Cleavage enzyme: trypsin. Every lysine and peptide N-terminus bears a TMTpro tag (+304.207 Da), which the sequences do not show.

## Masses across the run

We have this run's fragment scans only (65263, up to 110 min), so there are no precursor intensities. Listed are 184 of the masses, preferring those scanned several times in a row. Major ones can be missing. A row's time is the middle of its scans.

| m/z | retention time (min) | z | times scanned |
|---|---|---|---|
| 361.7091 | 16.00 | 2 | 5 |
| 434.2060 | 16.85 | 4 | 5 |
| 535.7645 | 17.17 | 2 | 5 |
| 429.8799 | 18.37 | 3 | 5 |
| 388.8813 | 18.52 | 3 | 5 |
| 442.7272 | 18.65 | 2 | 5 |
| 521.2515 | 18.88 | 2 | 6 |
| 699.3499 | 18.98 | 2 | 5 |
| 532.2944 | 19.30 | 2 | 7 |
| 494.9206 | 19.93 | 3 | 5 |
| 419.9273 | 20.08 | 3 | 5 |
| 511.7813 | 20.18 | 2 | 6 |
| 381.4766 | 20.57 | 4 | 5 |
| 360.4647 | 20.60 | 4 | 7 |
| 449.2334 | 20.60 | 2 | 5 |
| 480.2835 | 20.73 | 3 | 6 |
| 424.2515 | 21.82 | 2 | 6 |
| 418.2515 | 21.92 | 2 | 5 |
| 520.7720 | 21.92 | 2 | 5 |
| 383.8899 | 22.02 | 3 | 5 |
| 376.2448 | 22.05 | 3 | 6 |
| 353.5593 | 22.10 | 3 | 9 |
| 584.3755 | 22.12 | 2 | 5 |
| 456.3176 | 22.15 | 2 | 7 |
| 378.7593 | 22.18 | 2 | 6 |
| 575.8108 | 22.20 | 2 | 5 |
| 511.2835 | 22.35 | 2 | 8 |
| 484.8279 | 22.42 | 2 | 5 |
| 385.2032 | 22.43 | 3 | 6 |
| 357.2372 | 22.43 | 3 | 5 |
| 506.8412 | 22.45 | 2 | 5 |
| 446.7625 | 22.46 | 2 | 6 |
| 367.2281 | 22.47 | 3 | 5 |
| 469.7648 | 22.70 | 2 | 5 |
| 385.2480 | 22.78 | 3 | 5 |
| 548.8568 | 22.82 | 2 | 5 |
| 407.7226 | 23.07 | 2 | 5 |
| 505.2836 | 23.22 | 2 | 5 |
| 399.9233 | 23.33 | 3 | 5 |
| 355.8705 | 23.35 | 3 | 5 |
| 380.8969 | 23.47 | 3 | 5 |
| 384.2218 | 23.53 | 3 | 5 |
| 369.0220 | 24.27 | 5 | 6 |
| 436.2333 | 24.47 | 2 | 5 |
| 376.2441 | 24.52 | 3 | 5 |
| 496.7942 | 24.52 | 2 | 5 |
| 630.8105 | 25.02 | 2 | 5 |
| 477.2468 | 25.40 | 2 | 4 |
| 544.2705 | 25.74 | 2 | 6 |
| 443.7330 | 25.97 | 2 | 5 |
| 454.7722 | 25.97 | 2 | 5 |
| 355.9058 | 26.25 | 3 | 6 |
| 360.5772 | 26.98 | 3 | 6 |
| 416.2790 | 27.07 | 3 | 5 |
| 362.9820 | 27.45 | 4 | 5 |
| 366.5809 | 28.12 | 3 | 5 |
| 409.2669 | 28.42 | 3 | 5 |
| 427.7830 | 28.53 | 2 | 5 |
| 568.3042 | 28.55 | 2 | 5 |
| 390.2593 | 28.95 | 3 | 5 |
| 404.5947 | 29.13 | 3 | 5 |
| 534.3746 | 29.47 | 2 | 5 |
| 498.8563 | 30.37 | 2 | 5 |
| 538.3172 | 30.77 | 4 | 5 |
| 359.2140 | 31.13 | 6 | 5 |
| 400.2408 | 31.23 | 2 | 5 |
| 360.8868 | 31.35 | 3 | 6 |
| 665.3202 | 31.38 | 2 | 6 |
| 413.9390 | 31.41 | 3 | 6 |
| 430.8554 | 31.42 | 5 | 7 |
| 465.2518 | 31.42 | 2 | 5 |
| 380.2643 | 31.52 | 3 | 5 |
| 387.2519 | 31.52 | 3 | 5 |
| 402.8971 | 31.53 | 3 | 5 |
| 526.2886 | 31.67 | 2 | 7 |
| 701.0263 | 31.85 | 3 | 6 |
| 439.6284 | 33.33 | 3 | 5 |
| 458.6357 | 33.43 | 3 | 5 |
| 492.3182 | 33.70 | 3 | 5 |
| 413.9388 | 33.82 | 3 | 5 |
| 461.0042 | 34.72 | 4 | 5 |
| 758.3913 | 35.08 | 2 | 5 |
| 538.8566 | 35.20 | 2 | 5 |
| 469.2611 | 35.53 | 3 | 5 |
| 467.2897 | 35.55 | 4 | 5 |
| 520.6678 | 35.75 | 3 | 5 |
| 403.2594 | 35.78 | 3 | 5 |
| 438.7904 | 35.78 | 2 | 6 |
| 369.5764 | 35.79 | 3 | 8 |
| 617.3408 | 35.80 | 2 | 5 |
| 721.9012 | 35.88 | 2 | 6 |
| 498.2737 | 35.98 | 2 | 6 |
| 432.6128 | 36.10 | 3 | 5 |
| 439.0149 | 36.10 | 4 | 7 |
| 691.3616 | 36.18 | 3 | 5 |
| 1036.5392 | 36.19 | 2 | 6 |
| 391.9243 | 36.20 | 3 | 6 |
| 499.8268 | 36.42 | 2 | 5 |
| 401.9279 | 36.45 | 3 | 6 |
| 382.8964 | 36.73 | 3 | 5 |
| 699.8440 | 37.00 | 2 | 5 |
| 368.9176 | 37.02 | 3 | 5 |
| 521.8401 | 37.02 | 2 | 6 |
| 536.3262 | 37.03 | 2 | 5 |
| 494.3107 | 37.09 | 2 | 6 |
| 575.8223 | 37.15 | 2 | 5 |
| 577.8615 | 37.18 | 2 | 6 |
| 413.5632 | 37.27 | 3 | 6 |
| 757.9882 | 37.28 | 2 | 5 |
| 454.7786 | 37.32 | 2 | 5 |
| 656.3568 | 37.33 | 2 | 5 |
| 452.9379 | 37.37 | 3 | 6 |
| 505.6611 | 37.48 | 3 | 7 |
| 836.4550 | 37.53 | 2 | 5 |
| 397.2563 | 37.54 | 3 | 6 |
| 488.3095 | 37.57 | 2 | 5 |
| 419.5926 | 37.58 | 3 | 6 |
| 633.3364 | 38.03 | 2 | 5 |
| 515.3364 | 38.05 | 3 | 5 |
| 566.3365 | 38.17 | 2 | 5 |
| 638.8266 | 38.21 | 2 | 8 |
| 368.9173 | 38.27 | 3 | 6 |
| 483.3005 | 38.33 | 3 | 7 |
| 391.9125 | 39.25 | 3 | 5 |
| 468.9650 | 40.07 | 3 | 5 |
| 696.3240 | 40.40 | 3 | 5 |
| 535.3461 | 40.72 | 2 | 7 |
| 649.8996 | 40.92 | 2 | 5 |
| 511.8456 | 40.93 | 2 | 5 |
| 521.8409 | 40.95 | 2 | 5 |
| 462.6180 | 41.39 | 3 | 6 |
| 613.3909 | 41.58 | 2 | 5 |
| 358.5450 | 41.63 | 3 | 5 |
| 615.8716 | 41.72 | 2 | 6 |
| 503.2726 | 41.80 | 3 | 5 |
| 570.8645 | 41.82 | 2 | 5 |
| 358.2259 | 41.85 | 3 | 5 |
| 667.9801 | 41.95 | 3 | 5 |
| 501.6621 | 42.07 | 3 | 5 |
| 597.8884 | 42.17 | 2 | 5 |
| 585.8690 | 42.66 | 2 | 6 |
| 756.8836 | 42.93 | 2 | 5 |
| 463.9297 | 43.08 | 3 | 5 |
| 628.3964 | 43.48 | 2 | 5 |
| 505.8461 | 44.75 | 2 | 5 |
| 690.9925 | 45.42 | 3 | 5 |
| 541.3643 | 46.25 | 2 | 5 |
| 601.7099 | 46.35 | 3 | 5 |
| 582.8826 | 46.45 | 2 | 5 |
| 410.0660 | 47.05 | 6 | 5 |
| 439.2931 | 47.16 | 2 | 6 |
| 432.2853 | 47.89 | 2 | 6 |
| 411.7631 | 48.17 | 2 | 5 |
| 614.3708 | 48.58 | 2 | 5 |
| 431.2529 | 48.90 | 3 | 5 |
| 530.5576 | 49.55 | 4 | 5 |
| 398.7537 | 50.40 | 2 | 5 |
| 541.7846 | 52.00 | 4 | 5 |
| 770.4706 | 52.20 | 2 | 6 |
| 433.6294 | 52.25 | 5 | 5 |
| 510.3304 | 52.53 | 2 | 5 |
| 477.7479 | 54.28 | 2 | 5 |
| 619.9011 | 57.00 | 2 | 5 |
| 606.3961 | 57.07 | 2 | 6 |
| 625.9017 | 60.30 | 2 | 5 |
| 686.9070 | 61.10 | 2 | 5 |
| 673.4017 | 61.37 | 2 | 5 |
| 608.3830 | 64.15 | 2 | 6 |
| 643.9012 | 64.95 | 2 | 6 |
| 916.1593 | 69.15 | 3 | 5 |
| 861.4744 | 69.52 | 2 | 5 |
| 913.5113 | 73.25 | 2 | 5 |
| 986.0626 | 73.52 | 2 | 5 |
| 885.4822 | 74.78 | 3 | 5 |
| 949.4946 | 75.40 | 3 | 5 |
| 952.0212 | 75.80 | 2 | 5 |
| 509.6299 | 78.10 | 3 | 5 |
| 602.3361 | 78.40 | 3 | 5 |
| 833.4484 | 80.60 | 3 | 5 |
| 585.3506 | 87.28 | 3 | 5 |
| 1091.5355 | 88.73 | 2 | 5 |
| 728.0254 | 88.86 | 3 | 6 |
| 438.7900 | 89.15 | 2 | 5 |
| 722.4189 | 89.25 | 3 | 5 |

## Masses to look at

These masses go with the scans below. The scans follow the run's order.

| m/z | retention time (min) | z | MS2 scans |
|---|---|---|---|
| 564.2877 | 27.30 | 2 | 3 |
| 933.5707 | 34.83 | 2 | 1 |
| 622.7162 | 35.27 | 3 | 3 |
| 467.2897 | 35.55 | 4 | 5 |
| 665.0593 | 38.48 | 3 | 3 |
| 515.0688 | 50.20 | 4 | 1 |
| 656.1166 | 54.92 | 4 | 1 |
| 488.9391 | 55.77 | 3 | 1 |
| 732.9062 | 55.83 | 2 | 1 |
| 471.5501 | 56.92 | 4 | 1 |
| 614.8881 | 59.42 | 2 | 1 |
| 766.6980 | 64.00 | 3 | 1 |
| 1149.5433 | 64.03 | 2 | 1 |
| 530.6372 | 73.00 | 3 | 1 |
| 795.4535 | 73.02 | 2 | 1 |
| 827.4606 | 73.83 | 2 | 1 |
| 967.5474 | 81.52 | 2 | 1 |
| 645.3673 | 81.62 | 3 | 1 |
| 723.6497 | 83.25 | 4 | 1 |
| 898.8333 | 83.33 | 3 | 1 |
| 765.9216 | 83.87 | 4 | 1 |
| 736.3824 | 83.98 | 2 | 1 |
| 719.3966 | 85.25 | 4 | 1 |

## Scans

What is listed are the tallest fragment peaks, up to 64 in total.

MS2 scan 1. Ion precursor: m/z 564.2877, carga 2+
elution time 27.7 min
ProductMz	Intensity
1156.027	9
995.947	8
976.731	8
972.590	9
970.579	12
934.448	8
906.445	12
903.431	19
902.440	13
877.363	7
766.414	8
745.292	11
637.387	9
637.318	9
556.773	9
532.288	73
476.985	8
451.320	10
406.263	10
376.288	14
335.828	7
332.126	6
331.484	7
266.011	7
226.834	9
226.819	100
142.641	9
Fragment ions: nothing assigned
Peptide: unknown

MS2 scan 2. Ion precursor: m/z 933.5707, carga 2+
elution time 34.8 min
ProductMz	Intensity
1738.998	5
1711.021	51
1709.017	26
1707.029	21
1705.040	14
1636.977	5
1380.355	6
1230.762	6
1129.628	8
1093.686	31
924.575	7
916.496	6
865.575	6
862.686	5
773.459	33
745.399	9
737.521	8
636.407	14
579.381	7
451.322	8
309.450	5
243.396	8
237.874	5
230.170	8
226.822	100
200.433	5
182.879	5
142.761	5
Fragment ions: [(451.322, "y1"), (579.381, "y2"), (636.407, "y3"), (773.459, "y4"), (1129.628, "y7"), (737.521, "b1"), (865.575, "b2"), (1093.686, "b4"), (1230.762, "b5"), (924.575, "prec-H2O^2")]
Peptide: KQLDHGQK (0.99)

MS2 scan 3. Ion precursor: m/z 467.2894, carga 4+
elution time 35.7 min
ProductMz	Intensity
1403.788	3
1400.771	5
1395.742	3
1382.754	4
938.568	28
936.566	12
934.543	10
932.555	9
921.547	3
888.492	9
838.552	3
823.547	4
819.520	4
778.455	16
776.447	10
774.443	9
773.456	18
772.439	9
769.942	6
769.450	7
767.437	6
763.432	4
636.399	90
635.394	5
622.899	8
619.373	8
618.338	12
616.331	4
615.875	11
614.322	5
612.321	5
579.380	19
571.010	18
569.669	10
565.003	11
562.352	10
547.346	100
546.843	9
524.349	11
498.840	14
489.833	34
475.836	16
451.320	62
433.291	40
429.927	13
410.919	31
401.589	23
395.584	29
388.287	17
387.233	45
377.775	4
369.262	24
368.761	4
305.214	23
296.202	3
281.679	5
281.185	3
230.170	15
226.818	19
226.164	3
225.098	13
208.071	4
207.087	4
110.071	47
Same neutral mass as scan 2, in a different charge state. Shared peaks include scan 2's y1, y2, y3 and y4.
Fragment ions: [(451.320, "y1"), (226.164, "y1^2"), (579.380, "y2"), (636.399, "y3"), (773.456, "y4"), (387.233, "y4^2"), (888.492, "y5"), (369.262, "b1^2"), (433.291, "b2^2"), (489.833, "b3^2"), (547.346, "b4^2"), (615.875, "b5^2"), (410.919, "b5^3"), (429.927, "b6^3"), (562.352, "y2-NH3"), (281.679, "y2-NH3^2"), (619.373, "y3-NH3"), (110.071, "imm(H)"), (305.214, "tag ion")]
Peptide: KQLDHGQK (0.99)

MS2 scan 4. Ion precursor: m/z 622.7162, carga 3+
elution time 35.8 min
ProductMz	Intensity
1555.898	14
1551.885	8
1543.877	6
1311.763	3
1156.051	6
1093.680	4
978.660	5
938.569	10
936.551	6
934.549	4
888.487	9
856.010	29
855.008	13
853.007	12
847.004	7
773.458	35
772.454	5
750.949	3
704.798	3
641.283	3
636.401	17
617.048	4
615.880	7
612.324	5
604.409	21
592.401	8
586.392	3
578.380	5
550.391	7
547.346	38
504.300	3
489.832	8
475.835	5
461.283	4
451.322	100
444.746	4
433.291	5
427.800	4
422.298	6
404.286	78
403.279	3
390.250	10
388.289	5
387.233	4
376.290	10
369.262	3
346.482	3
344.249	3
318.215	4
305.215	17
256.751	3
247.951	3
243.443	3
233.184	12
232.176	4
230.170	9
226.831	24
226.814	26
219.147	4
Same neutral mass as scan 2, at another charge. The peaks in common include that scan's b4, y1, y3 and y4.
Fragment ions: [(451.322, "y1"), (636.401, "y3"), (773.458, "y4"), (387.233, "y4^2"), (888.487, "y5"), (444.746, "y5^2"), (369.262, "b1^2"), (433.291, "b2^2"), (978.660, "b3"), (489.832, "b3^2"), (1093.680, "b4"), (547.346, "b4^2"), (615.880, "b5^2"), (617.048, "prec-NH3^3"), (305.215, "tag ion")]
Peptide: KQLDHGQK (0.99)

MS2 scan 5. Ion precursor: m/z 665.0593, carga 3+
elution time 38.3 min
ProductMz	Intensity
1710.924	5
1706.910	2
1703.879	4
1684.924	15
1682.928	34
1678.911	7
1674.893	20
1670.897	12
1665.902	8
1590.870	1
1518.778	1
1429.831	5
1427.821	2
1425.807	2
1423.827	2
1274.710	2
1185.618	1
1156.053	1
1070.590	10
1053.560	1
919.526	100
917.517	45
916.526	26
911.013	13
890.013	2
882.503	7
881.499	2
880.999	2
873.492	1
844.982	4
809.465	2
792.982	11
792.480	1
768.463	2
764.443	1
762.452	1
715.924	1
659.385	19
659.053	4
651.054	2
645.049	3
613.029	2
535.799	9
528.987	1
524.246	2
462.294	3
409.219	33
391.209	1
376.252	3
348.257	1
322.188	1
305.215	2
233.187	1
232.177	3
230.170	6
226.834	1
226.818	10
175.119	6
Fragment ions: [(175.119, "y1"), (322.188, "y2"), (409.219, "y3"), (524.246, "y4"), (1070.590, "y6"), (535.799, "y6^2"), (1185.618, "y7"), (809.465, "y8^2"), (376.252, "b1"), (462.294, "b3^2"), (792.982, "b6^2"), (391.209, "y3-H2O"), (1053.560, "y6-NH3"), (348.257, "a1"), (659.053, "prec-H2O^3"), (659.385, "prec-NH3^3"), (305.215, "tag ion")]
Peptide: AKDKNDSFR (0.99)

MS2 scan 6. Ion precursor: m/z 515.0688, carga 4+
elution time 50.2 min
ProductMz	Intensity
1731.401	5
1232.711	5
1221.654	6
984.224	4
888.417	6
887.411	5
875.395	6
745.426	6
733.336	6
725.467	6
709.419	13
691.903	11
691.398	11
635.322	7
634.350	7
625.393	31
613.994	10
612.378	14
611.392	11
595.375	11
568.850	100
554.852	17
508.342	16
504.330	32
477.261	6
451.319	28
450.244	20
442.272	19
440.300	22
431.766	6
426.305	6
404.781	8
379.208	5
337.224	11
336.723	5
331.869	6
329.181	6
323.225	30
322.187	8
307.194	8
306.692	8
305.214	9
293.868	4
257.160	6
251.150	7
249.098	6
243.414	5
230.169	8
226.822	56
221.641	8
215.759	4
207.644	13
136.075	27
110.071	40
Fragment ions: [(451.319, "y1"), (508.342, "y2"), (595.375, "y3"), (709.419, "y4"), (404.781, "b2^2"), (440.300, "b3^2"), (504.330, "b4^2"), (568.850, "b5^2"), (625.393, "b6^2"), (305.214, "tag ion")]
Peptide: KAAQEIVNSGK (0.99)

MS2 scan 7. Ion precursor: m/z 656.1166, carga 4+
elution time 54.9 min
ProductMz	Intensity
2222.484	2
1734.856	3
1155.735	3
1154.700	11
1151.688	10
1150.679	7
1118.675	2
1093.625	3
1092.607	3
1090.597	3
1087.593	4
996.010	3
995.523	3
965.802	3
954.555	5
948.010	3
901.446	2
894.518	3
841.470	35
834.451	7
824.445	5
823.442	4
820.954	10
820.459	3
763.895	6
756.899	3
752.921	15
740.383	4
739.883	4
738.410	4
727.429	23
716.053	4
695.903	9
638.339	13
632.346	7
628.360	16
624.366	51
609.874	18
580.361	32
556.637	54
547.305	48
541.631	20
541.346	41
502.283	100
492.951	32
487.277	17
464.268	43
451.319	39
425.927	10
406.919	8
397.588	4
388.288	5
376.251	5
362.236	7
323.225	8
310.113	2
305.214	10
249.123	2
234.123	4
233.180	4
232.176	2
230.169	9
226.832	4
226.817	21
Fragment ions: [(451.319, "y1"), (580.361, "y2"), (727.429, "y3"), (841.470, "y4"), (954.555, "y5"), (376.251, "b1"), (541.346, "b5^2"), (609.874, "b6^2"), (406.919, "b6^3"), (425.927, "b7^3"), (695.903, "b8^2"), (464.268, "b8^3"), (752.921, "b9^2"), (502.283, "b9^3"), (834.451, "b10^2"), (556.637, "b10^3"), (948.010, "b12^2"), (632.346, "b12^3"), (824.445, "y4-NH3"), (310.113, "int. HGD"), (305.214, "tag ion")]
Peptide: AKTTAHGDNYINFEK (0.99)

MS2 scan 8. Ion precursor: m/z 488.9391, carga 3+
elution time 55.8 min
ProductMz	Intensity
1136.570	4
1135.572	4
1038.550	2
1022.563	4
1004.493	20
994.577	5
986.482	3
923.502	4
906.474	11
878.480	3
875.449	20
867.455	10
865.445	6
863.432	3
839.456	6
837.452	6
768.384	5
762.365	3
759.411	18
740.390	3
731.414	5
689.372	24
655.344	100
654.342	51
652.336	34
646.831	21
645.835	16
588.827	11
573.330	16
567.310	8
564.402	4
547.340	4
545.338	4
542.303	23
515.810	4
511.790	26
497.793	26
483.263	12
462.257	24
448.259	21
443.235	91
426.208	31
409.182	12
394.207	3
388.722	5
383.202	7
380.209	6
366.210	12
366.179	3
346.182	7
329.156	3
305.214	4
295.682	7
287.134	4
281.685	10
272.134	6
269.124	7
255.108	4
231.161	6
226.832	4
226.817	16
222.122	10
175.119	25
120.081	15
Fragment ions: [(175.119, "y1"), (346.182, "y3"), (443.235, "y4"), (222.122, "y4^2"), (542.303, "y5"), (689.372, "y6"), (875.449, "y7"), (1004.493, "y8"), (231.161, "b1^2"), (295.682, "b2^2"), (388.722, "b3^2"), (923.502, "b4"), (462.257, "b4^2"), (511.790, "b5^2"), (588.827, "b7^2"), (272.134, "y2-NH3"), (329.156, "y3-NH3"), (426.208, "y4-NH3"), (986.482, "y8-H2O"), (573.330, "b2-NH3"), (759.411, "b3-NH3"), (380.209, "b3-NH3^2"), (906.474, "b4-NH3"), (483.263, "prec-NH3^3"), (269.124, "int. PGN"), (120.081, "imm(F)"), (305.214, "tag ion")]
Peptide: REWFVPGNR (0.99)

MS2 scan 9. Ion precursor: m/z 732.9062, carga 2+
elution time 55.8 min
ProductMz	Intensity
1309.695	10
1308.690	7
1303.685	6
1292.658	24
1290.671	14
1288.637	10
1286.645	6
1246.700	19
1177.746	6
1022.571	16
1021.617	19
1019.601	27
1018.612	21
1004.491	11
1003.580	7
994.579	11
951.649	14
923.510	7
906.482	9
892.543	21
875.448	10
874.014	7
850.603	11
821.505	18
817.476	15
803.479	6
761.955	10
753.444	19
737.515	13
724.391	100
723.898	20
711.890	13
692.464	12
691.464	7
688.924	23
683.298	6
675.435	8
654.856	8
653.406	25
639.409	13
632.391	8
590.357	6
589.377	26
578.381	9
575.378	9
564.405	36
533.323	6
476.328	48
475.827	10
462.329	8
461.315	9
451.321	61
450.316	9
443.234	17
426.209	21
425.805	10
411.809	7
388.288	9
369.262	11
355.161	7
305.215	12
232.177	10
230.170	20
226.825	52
The same neutral mass as scan 8, in a different charge state and at about the same time. The peaks in common include that scan's b4, y4, y7 and y8.
Fragment ions: [(443.234, "y4"), (875.448, "y7"), (1004.491, "y8"), (461.315, "b1"), (590.357, "b2"), (923.510, "b4"), (1022.571, "b5"), (426.209, "y4-NH3"), (906.482, "b4-NH3"), (994.579, "a5"), (723.898, "prec-H2O^2"), (724.391, "prec-NH3^2"), (305.215, "tag ion")]
Peptide: REWFVPGNR (0.99)
Likely co-fragmented peptide: KLTPEQAEQIK (3+, m/z 733.12): y1 451.321, y2 564.405, y3 692.464, y4 821.505, b2 850.603, y5 892.543, b3 951.649, b5 1177.746, y8 1246.700

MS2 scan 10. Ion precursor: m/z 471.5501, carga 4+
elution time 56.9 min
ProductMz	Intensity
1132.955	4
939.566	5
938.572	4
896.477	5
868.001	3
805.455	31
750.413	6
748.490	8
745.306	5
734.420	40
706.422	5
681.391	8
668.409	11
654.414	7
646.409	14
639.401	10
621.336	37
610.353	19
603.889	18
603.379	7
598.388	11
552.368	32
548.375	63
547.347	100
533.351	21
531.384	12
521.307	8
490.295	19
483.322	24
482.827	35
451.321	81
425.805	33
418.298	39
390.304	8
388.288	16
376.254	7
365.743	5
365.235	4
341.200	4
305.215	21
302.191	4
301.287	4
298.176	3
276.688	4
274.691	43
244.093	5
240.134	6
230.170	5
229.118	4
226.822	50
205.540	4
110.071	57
Fragment ions: [(451.321, "y1"), (548.375, "y2"), (274.691, "y2^2"), (418.298, "b1"), (425.805, "b2^2"), (482.827, "b3^2"), (547.347, "b4^2"), (603.889, "b5^2"), (668.409, "b6^2"), (390.304, "a1"), (244.093, "int. NE"), (305.215, "tag ion")]
Peptide: IKNELEPK (0.95)

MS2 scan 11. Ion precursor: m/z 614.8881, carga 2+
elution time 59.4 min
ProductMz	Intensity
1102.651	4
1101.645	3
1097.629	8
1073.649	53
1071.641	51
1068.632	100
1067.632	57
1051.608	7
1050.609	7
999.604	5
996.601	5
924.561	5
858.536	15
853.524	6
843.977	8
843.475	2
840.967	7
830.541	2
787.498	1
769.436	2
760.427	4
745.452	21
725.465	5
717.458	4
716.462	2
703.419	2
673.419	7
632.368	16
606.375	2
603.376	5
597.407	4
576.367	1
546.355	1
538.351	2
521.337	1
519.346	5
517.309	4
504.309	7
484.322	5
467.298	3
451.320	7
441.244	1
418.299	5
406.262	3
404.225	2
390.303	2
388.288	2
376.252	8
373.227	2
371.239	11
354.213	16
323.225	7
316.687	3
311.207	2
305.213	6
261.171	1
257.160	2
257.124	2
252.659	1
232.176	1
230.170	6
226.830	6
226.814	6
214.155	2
Fragment ions: [(371.239, "y3"), (484.322, "y4"), (597.407, "y5"), (725.465, "y6"), (853.524, "y7"), (376.252, "b1"), (504.309, "b2"), (632.368, "b3"), (745.452, "b4"), (858.536, "b5"), (257.160, "y2-NH3"), (354.213, "y3-NH3"), (467.298, "y4-NH3"), (717.458, "a4"), (830.541, "a5"), (606.375, "prec-NH3^2"), (305.213, "tag ion")]
Peptide: AQQLLPVR (0.99)

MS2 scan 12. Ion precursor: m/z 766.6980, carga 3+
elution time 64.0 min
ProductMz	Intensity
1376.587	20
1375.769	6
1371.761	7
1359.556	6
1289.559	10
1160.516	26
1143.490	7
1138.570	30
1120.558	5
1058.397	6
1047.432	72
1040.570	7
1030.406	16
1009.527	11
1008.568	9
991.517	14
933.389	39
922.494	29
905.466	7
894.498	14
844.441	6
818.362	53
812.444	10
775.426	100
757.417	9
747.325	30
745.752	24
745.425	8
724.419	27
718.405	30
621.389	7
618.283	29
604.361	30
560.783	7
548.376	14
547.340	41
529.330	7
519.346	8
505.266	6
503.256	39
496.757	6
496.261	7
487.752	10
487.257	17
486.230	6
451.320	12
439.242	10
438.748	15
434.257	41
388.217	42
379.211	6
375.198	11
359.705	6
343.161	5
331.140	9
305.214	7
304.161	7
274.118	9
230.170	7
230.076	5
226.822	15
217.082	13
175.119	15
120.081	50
Fragment ions: [(175.119, "y1"), (304.161, "y2"), (375.198, "y3"), (503.256, "y4"), (618.283, "y5"), (747.325, "y6"), (818.362, "y7"), (933.389, "y8"), (1047.432, "y9"), (1160.516, "y10"), (1289.559, "y11"), (1376.587, "y12"), (434.257, "b1"), (547.340, "b2"), (604.361, "b3"), (718.405, "b4"), (775.426, "b5"), (922.494, "b6"), (1009.527, "b7"), (1138.570, "b8"), (486.230, "y4-NH3"), (1030.406, "y9-NH3"), (1143.490, "y10-NH3"), (1359.556, "y12-NH3"), (529.330, "b2-H2O"), (757.417, "b5-H2O"), (905.466, "b6-NH3"), (991.517, "b7-H2O"), (1120.558, "b8-H2O"), (519.346, "a2"), (894.498, "a6"), (217.082, "int. SE"), (230.076, "int. ND"), (343.161, "int. LND"), (120.081, "imm(F)"), (305.214, "tag ion")]
Peptide: EIGNGFSELNDAEDQAER (0.99)

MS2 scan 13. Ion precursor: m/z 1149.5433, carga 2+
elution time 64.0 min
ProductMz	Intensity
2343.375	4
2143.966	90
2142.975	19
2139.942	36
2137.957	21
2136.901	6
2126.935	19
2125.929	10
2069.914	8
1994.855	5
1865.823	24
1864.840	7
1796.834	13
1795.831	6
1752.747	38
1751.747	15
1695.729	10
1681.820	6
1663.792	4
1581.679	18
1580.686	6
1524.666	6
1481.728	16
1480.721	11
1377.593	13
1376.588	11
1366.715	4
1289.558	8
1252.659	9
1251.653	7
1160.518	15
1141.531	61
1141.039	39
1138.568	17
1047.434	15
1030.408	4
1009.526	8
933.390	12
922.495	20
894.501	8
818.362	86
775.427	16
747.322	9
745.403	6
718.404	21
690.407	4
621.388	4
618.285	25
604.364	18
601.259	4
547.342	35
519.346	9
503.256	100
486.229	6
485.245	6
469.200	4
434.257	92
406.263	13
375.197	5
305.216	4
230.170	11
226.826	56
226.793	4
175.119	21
Same neutral mass as scan 12, at another charge and at about the same time. Shared peaks include that scan's y5, y6, y7, y8, y9, y10, y11 and y12.
Fragment ions: [(175.119, "y1"), (375.197, "y3"), (503.256, "y4"), (618.285, "y5"), (747.322, "y6"), (818.362, "y7"), (933.390, "y8"), (1047.434, "y9"), (1160.518, "y10"), (1289.558, "y11"), (1376.588, "y12"), (1580.686, "y14"), (1751.747, "y16"), (1864.840, "y17"), (434.257, "b1"), (547.342, "b2"), (604.364, "b3"), (718.404, "b4"), (775.427, "b5"), (922.495, "b6"), (1009.526, "b7"), (1138.568, "b8"), (1251.653, "b9"), (1480.721, "b11"), (1795.831, "b14"), (485.245, "y4-H2O"), (486.229, "y4-NH3"), (601.259, "y5-NH3"), (1030.408, "y9-NH3"), (406.263, "a1"), (519.346, "a2"), (690.407, "a4"), (894.501, "a6"), (1141.039, "prec-NH3^2"), (305.216, "tag ion"), (1141.531, "prec-NH3^2 isotope"), (1252.659, "b9 isotope"), (1377.593, "y12 isotope"), (1481.728, "b11 isotope"), (1796.834, "b14 isotope")]
Peptide: EIGNGFSELNDAEDQAER (0.99)

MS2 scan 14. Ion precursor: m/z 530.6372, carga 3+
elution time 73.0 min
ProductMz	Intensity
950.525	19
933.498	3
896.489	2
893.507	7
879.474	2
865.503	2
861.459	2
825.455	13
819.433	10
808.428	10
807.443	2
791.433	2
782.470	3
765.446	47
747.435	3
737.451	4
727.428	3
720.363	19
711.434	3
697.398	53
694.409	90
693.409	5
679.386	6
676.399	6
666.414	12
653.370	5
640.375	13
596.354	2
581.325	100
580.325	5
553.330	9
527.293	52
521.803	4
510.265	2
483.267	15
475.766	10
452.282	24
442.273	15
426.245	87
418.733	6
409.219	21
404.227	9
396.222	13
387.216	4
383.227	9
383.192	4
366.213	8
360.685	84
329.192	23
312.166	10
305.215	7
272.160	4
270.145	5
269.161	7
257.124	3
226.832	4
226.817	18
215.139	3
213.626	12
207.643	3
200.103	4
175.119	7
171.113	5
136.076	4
Fragment ions: [(175.119, "y1"), (329.192, "y3"), (426.245, "y4"), (213.626, "y4^2"), (527.293, "y5"), (640.375, "y6"), (697.398, "y7"), (825.455, "y8"), (896.489, "y9"), (452.282, "b1"), (581.325, "b2"), (694.409, "b3"), (765.446, "b4"), (893.507, "b5"), (950.525, "b6"), (312.166, "y3-NH3"), (409.219, "y4-NH3"), (510.265, "y5-NH3"), (679.386, "y7-H2O"), (807.443, "y8-H2O"), (808.428, "y8-NH3"), (404.227, "y8-H2O^2"), (879.474, "y9-NH3"), (676.399, "b3-H2O"), (747.435, "b4-H2O"), (933.498, "b6-NH3"), (553.330, "a2"), (666.414, "a3"), (737.451, "a4"), (865.503, "a5"), (171.113, "int. GL"), (200.103, "int. AQ"), (215.139, "int. LT"), (257.124, "int. AQG"), (272.160, "int. GLT"), (305.215, "tag ion")]
Peptide: FELAQGLTPPGR (0.99)

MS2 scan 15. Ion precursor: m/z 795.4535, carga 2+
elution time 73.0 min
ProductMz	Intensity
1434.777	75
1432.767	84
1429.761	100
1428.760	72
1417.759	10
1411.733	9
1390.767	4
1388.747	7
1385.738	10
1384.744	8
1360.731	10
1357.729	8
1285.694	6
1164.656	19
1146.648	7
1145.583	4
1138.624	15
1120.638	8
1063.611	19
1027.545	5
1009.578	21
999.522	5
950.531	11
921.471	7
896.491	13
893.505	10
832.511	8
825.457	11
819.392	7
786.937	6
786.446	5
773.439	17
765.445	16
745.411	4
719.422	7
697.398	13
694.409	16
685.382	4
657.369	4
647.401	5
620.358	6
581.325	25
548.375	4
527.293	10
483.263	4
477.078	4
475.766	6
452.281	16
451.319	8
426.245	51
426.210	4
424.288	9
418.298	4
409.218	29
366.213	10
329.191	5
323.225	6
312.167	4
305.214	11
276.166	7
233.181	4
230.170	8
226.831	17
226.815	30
Same neutral mass as scan 14, in a different charge state and at about the same time. Shared peaks include that scan's b5, b6, y3, y4, y5, y7, y8 and y9.
Fragment ions: [(329.191, "y3"), (426.245, "y4"), (527.293, "y5"), (697.398, "y7"), (825.457, "y8"), (896.491, "y9"), (1009.578, "y10"), (1138.624, "y11"), (452.281, "b1"), (581.325, "b2"), (694.409, "b3"), (765.445, "b4"), (893.505, "b5"), (950.531, "b6"), (1063.611, "b7"), (1164.656, "b8"), (312.167, "y3-NH3"), (409.218, "y4-NH3"), (1146.648, "b8-H2O"), (424.288, "a1"), (786.446, "prec-H2O^2"), (786.937, "prec-NH3^2"), (305.214, "tag ion")]
Peptide: FELAQGLTPPGR (0.99)

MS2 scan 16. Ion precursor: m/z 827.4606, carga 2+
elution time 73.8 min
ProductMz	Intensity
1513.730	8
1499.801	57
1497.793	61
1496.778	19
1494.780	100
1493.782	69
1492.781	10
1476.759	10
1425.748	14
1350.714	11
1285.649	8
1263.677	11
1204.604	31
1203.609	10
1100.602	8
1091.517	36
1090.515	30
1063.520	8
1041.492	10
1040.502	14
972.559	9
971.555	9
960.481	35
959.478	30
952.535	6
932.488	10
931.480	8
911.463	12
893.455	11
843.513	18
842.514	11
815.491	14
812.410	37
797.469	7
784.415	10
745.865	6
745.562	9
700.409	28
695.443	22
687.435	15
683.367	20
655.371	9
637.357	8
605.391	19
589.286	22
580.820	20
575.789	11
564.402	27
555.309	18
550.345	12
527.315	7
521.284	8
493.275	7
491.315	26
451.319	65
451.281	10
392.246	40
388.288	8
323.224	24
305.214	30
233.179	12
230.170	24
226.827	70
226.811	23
Fragment ions: [(451.319, "y1"), (564.402, "y2"), (695.443, "y3"), (842.514, "y4"), (971.555, "y5"), (392.246, "b1"), (555.309, "b2"), (683.367, "b3"), (812.410, "b4"), (959.478, "b5"), (1090.515, "b6"), (1203.609, "b7"), (527.315, "a2"), (655.371, "a3"), (784.415, "a4"), (931.480, "a5"), (305.214, "tag ion"), (960.481, "b5 isotope"), (972.559, "y5 isotope"), (1091.517, "b6 isotope")]
Peptide: SYQEFMLK (0.99)

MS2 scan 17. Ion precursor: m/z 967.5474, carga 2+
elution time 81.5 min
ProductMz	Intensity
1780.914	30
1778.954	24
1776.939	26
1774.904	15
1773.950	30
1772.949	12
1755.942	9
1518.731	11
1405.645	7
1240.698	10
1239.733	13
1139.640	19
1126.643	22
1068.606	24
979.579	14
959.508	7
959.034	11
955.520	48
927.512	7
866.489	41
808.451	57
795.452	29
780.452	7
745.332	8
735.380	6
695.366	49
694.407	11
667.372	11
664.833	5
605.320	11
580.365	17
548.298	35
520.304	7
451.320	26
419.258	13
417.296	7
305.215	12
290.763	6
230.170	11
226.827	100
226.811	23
Fragment ions: [(451.320, "y1"), (580.365, "y2"), (694.407, "y3"), (795.452, "y4"), (866.489, "y5"), (979.579, "y6"), (1126.643, "y7"), (1239.733, "y8"), (419.258, "b1"), (548.298, "b2"), (695.366, "b3"), (808.451, "b4"), (955.520, "b5"), (1068.606, "b6"), (1139.640, "b7"), (1240.698, "b8"), (520.304, "a2"), (667.372, "a3"), (959.034, "prec-NH3^2"), (305.215, "tag ion")]
Peptide: NEFIFIATNEK (0.99)

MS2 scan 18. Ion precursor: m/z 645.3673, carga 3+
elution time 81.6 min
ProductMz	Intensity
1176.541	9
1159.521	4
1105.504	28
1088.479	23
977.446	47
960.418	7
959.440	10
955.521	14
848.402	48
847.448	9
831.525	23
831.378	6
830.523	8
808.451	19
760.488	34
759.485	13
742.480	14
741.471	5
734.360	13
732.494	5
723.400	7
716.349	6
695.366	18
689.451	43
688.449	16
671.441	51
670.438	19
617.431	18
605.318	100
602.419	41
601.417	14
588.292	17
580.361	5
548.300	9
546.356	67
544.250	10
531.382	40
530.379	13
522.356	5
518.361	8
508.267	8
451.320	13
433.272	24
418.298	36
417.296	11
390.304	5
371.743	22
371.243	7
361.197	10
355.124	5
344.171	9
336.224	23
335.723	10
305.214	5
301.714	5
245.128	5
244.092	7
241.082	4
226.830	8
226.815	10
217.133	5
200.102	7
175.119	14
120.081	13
Same neutral mass as scan 17, at another charge and at about the same time. The peaks in common include scan 17's b2, b3, b4, b5, y1 and y2.
Fragment ions: [(451.320, "y1"), (580.361, "y2"), (548.300, "b2"), (695.366, "b3"), (808.451, "b4"), (955.521, "b5"), (120.081, "imm(F)"), (305.214, "tag ion")]
Peptide: NEFIFIATNEK (0.90)
Likely co-fragmented peptide: LLASAAQENEPFWR (3+, m/z 646.01): y1 175.119, y2 361.197, y3 508.267, b2 531.382, b3 602.419, y4 605.318, b4 689.451, y5 734.360, b5 760.488, b6 831.525, y6 848.402, y7 977.446, y8 1105.504, y9 1176.541

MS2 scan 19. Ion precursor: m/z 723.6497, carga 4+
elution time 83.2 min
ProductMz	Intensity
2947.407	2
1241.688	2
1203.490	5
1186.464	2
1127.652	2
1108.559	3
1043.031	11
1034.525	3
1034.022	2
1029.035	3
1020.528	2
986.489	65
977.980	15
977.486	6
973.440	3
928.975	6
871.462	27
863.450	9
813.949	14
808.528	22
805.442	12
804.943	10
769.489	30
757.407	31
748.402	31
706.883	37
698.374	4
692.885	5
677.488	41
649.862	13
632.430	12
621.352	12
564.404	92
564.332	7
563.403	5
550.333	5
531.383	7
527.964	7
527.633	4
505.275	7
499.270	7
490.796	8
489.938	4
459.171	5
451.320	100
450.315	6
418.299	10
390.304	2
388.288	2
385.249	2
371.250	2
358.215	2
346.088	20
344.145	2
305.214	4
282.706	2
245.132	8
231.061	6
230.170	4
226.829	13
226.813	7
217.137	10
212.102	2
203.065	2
Fragment ions: [(451.320, "y1"), (564.404, "y2"), (282.706, "y2^2"), (677.488, "y3"), (808.528, "y4"), (418.299, "b1"), (531.383, "b2"), (632.430, "b3"), (769.489, "b4"), (385.249, "b4^2"), (490.796, "b6^2"), (1127.652, "b7"), (564.332, "b7^2"), (1241.688, "b8"), (621.352, "b8^2"), (649.862, "b9^2"), (706.883, "b10^2"), (757.407, "b11^2"), (813.949, "b12^2"), (871.462, "b13^2"), (698.374, "b10-NH3^2"), (748.402, "b11-H2O^2"), (804.943, "b12-H2O^2"), (805.442, "b12-NH3^2"), (977.486, "b15-NH3^2"), (1034.022, "b16-NH3^2"), (390.304, "a1"), (212.102, "int. PN"), (217.137, "int. IM-CO"), (245.132, "int. IM"), (358.215, "int. IML"), (305.214, "tag ion"), (1034.525, "b16-NH3^2 isotope")]
Peptide: IITHPNFNGNTLDNDIMLIK (0.90)

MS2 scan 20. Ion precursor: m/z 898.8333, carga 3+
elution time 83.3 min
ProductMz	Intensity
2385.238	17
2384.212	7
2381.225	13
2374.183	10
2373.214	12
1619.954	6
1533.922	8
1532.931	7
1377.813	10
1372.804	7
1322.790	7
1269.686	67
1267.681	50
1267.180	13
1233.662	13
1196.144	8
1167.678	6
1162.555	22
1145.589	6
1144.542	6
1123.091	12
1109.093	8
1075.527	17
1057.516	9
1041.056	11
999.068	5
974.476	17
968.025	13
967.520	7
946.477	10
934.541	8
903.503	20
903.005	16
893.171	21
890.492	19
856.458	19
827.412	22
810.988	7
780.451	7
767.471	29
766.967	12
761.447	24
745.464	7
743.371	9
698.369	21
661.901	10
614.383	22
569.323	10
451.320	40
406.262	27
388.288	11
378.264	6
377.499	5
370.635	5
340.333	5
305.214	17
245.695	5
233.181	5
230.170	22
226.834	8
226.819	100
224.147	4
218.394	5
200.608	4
Fragment ions: [(451.320, "y1"), (614.383, "y2"), (761.447, "y3"), (890.492, "y4"), (1322.790, "y5"), (661.901, "y5^2"), (1532.931, "y7"), (766.967, "y7^2"), (1619.954, "y8"), (934.541, "y10^2"), (999.068, "y11^2"), (406.262, "b1"), (569.323, "b2"), (698.369, "b3"), (827.412, "b4"), (974.476, "b5"), (1075.527, "b6"), (1162.555, "b7"), (903.005, "b10^2"), (967.520, "b11^2"), (1041.056, "b12^2"), (1057.516, "b6-H2O"), (1144.542, "b7-H2O"), (378.264, "a1"), (946.477, "a5"), (305.214, "tag ion"), (903.503, "b10^2 isotope"), (968.025, "b11^2 isotope"), (1533.922, "y7 isotope")]
Peptide: TYEEFTSPLKEFYK (0.99)

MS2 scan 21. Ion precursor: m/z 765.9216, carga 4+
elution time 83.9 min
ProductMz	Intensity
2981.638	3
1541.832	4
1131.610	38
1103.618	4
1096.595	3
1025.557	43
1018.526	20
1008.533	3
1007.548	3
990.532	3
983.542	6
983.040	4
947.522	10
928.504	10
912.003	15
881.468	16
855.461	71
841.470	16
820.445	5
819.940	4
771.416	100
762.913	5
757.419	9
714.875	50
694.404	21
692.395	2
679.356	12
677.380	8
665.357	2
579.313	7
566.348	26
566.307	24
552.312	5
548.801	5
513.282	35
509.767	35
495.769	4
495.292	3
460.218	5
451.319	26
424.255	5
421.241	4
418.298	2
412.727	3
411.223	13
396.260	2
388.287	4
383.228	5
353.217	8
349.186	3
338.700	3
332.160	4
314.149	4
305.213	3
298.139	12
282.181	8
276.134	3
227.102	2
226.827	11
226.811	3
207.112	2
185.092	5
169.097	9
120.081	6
Fragment ions: [(451.319, "y1"), (566.348, "y2"), (694.404, "y3"), (841.470, "y4"), (421.241, "y4^2"), (928.504, "y5"), (1025.557, "y6"), (513.282, "y6^2"), (1096.595, "y7"), (548.801, "y7^2"), (418.298, "b1"), (881.468, "b5"), (1018.526, "b6"), (509.767, "b6^2"), (1131.610, "b7"), (566.307, "b7^2"), (679.356, "b9^2"), (714.875, "b10^2"), (1541.832, "b11"), (771.416, "b11^2"), (819.940, "b12^2"), (855.461, "b13^2"), (912.003, "b14^2"), (947.522, "b15^2"), (983.040, "b16^2"), (677.380, "y3-NH3"), (338.700, "y3-H2O^2"), (412.727, "y4-NH3^2"), (1007.548, "y6-H2O"), (1008.533, "y6-NH3"), (990.532, "a6"), (1103.618, "a7"), (169.097, "int. PA"), (185.092, "int. PS"), (227.102, "int. PE"), (276.134, "int. FQ"), (282.181, "int. ALP"), (298.139, "int. PEA"), (314.149, "int. PSF-H2O"), (332.160, "int. PSF"), (353.217, "int. ALPA"), (411.223, "int. IPEA"), (424.255, "int. PALAA"), (460.218, "int. PSFQ"), (495.292, "int. PALAAA"), (579.313, "int. PEALPA"), (120.081, "imm(F)"), (305.213, "tag ion"), (820.445, "b12^2 isotope"), (983.542, "b16^2 isotope")]
Peptide: LNGYEHIPEALPALAAAPSFQDK (0.99)

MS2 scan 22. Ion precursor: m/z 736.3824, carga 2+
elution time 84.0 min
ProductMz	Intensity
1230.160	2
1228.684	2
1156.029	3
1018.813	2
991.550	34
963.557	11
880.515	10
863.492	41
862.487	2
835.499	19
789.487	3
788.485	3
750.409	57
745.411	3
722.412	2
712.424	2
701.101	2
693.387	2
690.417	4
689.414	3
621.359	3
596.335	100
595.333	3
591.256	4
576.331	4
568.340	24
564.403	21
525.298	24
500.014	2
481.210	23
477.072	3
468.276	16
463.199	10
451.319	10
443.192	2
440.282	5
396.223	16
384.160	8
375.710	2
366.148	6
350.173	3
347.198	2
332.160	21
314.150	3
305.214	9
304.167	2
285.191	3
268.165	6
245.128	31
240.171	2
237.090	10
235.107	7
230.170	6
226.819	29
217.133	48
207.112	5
Fragment ions: [(237.090, "y2"), (384.160, "y3"), (481.210, "y4"), (468.276, "b1"), (525.298, "b2"), (596.335, "b3"), (693.387, "b4"), (750.409, "b5"), (863.492, "b6"), (991.550, "b7"), (366.148, "y3-H2O"), (463.199, "y4-H2O"), (591.256, "y5-H2O"), (440.282, "a1"), (568.340, "a3"), (722.412, "a5"), (835.499, "a6"), (963.557, "a7"), (207.112, "int. FS-CO"), (217.133, "int. PF-CO"), (235.107, "int. FS"), (245.128, "int. PF"), (268.165, "int. PGL"), (314.150, "int. PFS-H2O"), (332.160, "int. PFS"), (396.223, "int. PGLQ"), (305.214, "tag ion")]
Peptide: YGAPGLQPFSM (0.99)

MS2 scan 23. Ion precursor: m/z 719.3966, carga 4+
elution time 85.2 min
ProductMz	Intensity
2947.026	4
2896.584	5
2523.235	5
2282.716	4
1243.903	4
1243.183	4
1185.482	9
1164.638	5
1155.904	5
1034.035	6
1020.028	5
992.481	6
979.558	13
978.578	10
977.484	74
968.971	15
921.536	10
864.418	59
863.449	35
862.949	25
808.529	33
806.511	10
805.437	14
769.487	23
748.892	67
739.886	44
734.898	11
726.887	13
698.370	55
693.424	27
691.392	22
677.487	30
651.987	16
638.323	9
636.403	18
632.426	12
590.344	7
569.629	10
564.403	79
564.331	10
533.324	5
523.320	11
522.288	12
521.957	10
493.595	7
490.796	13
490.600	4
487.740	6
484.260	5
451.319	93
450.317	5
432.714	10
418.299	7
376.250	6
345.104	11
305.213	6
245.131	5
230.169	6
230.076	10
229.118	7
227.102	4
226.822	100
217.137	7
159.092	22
Fragment ions: [(451.319, "y1"), (564.403, "y2"), (677.487, "y3"), (808.529, "y4"), (418.299, "b1"), (632.426, "b3"), (769.487, "b4"), (490.796, "b6^2"), (564.331, "b7^2"), (698.370, "b10^2"), (748.892, "b11^2"), (805.437, "b12^2"), (862.949, "b13^2"), (977.484, "b15^2"), (1034.035, "b16^2"), (739.886, "b11-H2O^2"), (968.971, "b15-NH3^2"), (217.137, "int. IM-CO"), (229.118, "int. LD"), (230.076, "int. DN"), (245.131, "int. IM"), (345.104, "int. DND"), (305.213, "tag ion"), (863.449, "b13^2 isotope")]
Peptide: IITHPNFN[Ammonia-loss]GNTLDNDIMLIK (0.35); alternatively IITHPNFNGN[Ammonia-loss]TLDNDIMLIK (0.35)
Localization is not certain.

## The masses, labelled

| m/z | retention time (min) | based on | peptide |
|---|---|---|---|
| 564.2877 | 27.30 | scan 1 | no label |
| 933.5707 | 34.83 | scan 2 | KQLDHGQK |
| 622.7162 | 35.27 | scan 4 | KQLDHGQK |
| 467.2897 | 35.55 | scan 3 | KQLDHGQK |
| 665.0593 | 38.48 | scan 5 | AKDKNDSFR |
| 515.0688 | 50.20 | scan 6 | KAAQEIVNSGK |
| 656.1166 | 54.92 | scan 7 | AKTTAHGDNYINFEK |
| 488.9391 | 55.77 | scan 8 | REWFVPGNR |
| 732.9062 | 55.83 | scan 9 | REWFVPGNR |
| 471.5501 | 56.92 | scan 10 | IKNELEPK |
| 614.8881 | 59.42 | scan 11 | AQQLLPVR |
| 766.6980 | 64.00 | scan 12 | EIGNGFSELNDAEDQAER |
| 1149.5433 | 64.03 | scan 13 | EIGNGFSELNDAEDQAER |
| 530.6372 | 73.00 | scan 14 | FELAQGLTPPGR |
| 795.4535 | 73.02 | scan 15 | FELAQGLTPPGR |
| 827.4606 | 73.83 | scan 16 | SYQEFMLK |
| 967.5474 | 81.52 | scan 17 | NEFIFIATNEK |
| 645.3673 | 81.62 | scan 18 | NEFIFIATNEK |
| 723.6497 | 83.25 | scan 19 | IITHPNFNGNTLDNDIMLIK |
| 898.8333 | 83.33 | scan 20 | TYEEFTSPLKEFYK |
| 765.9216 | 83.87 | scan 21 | LNGYEHIPEALPALAAAPSFQDK |
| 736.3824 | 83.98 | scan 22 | YGAPGLQPFSM |
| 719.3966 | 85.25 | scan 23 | IITHPNFN[Ammonia-loss]GNTLDNDIMLIK (only a guess) |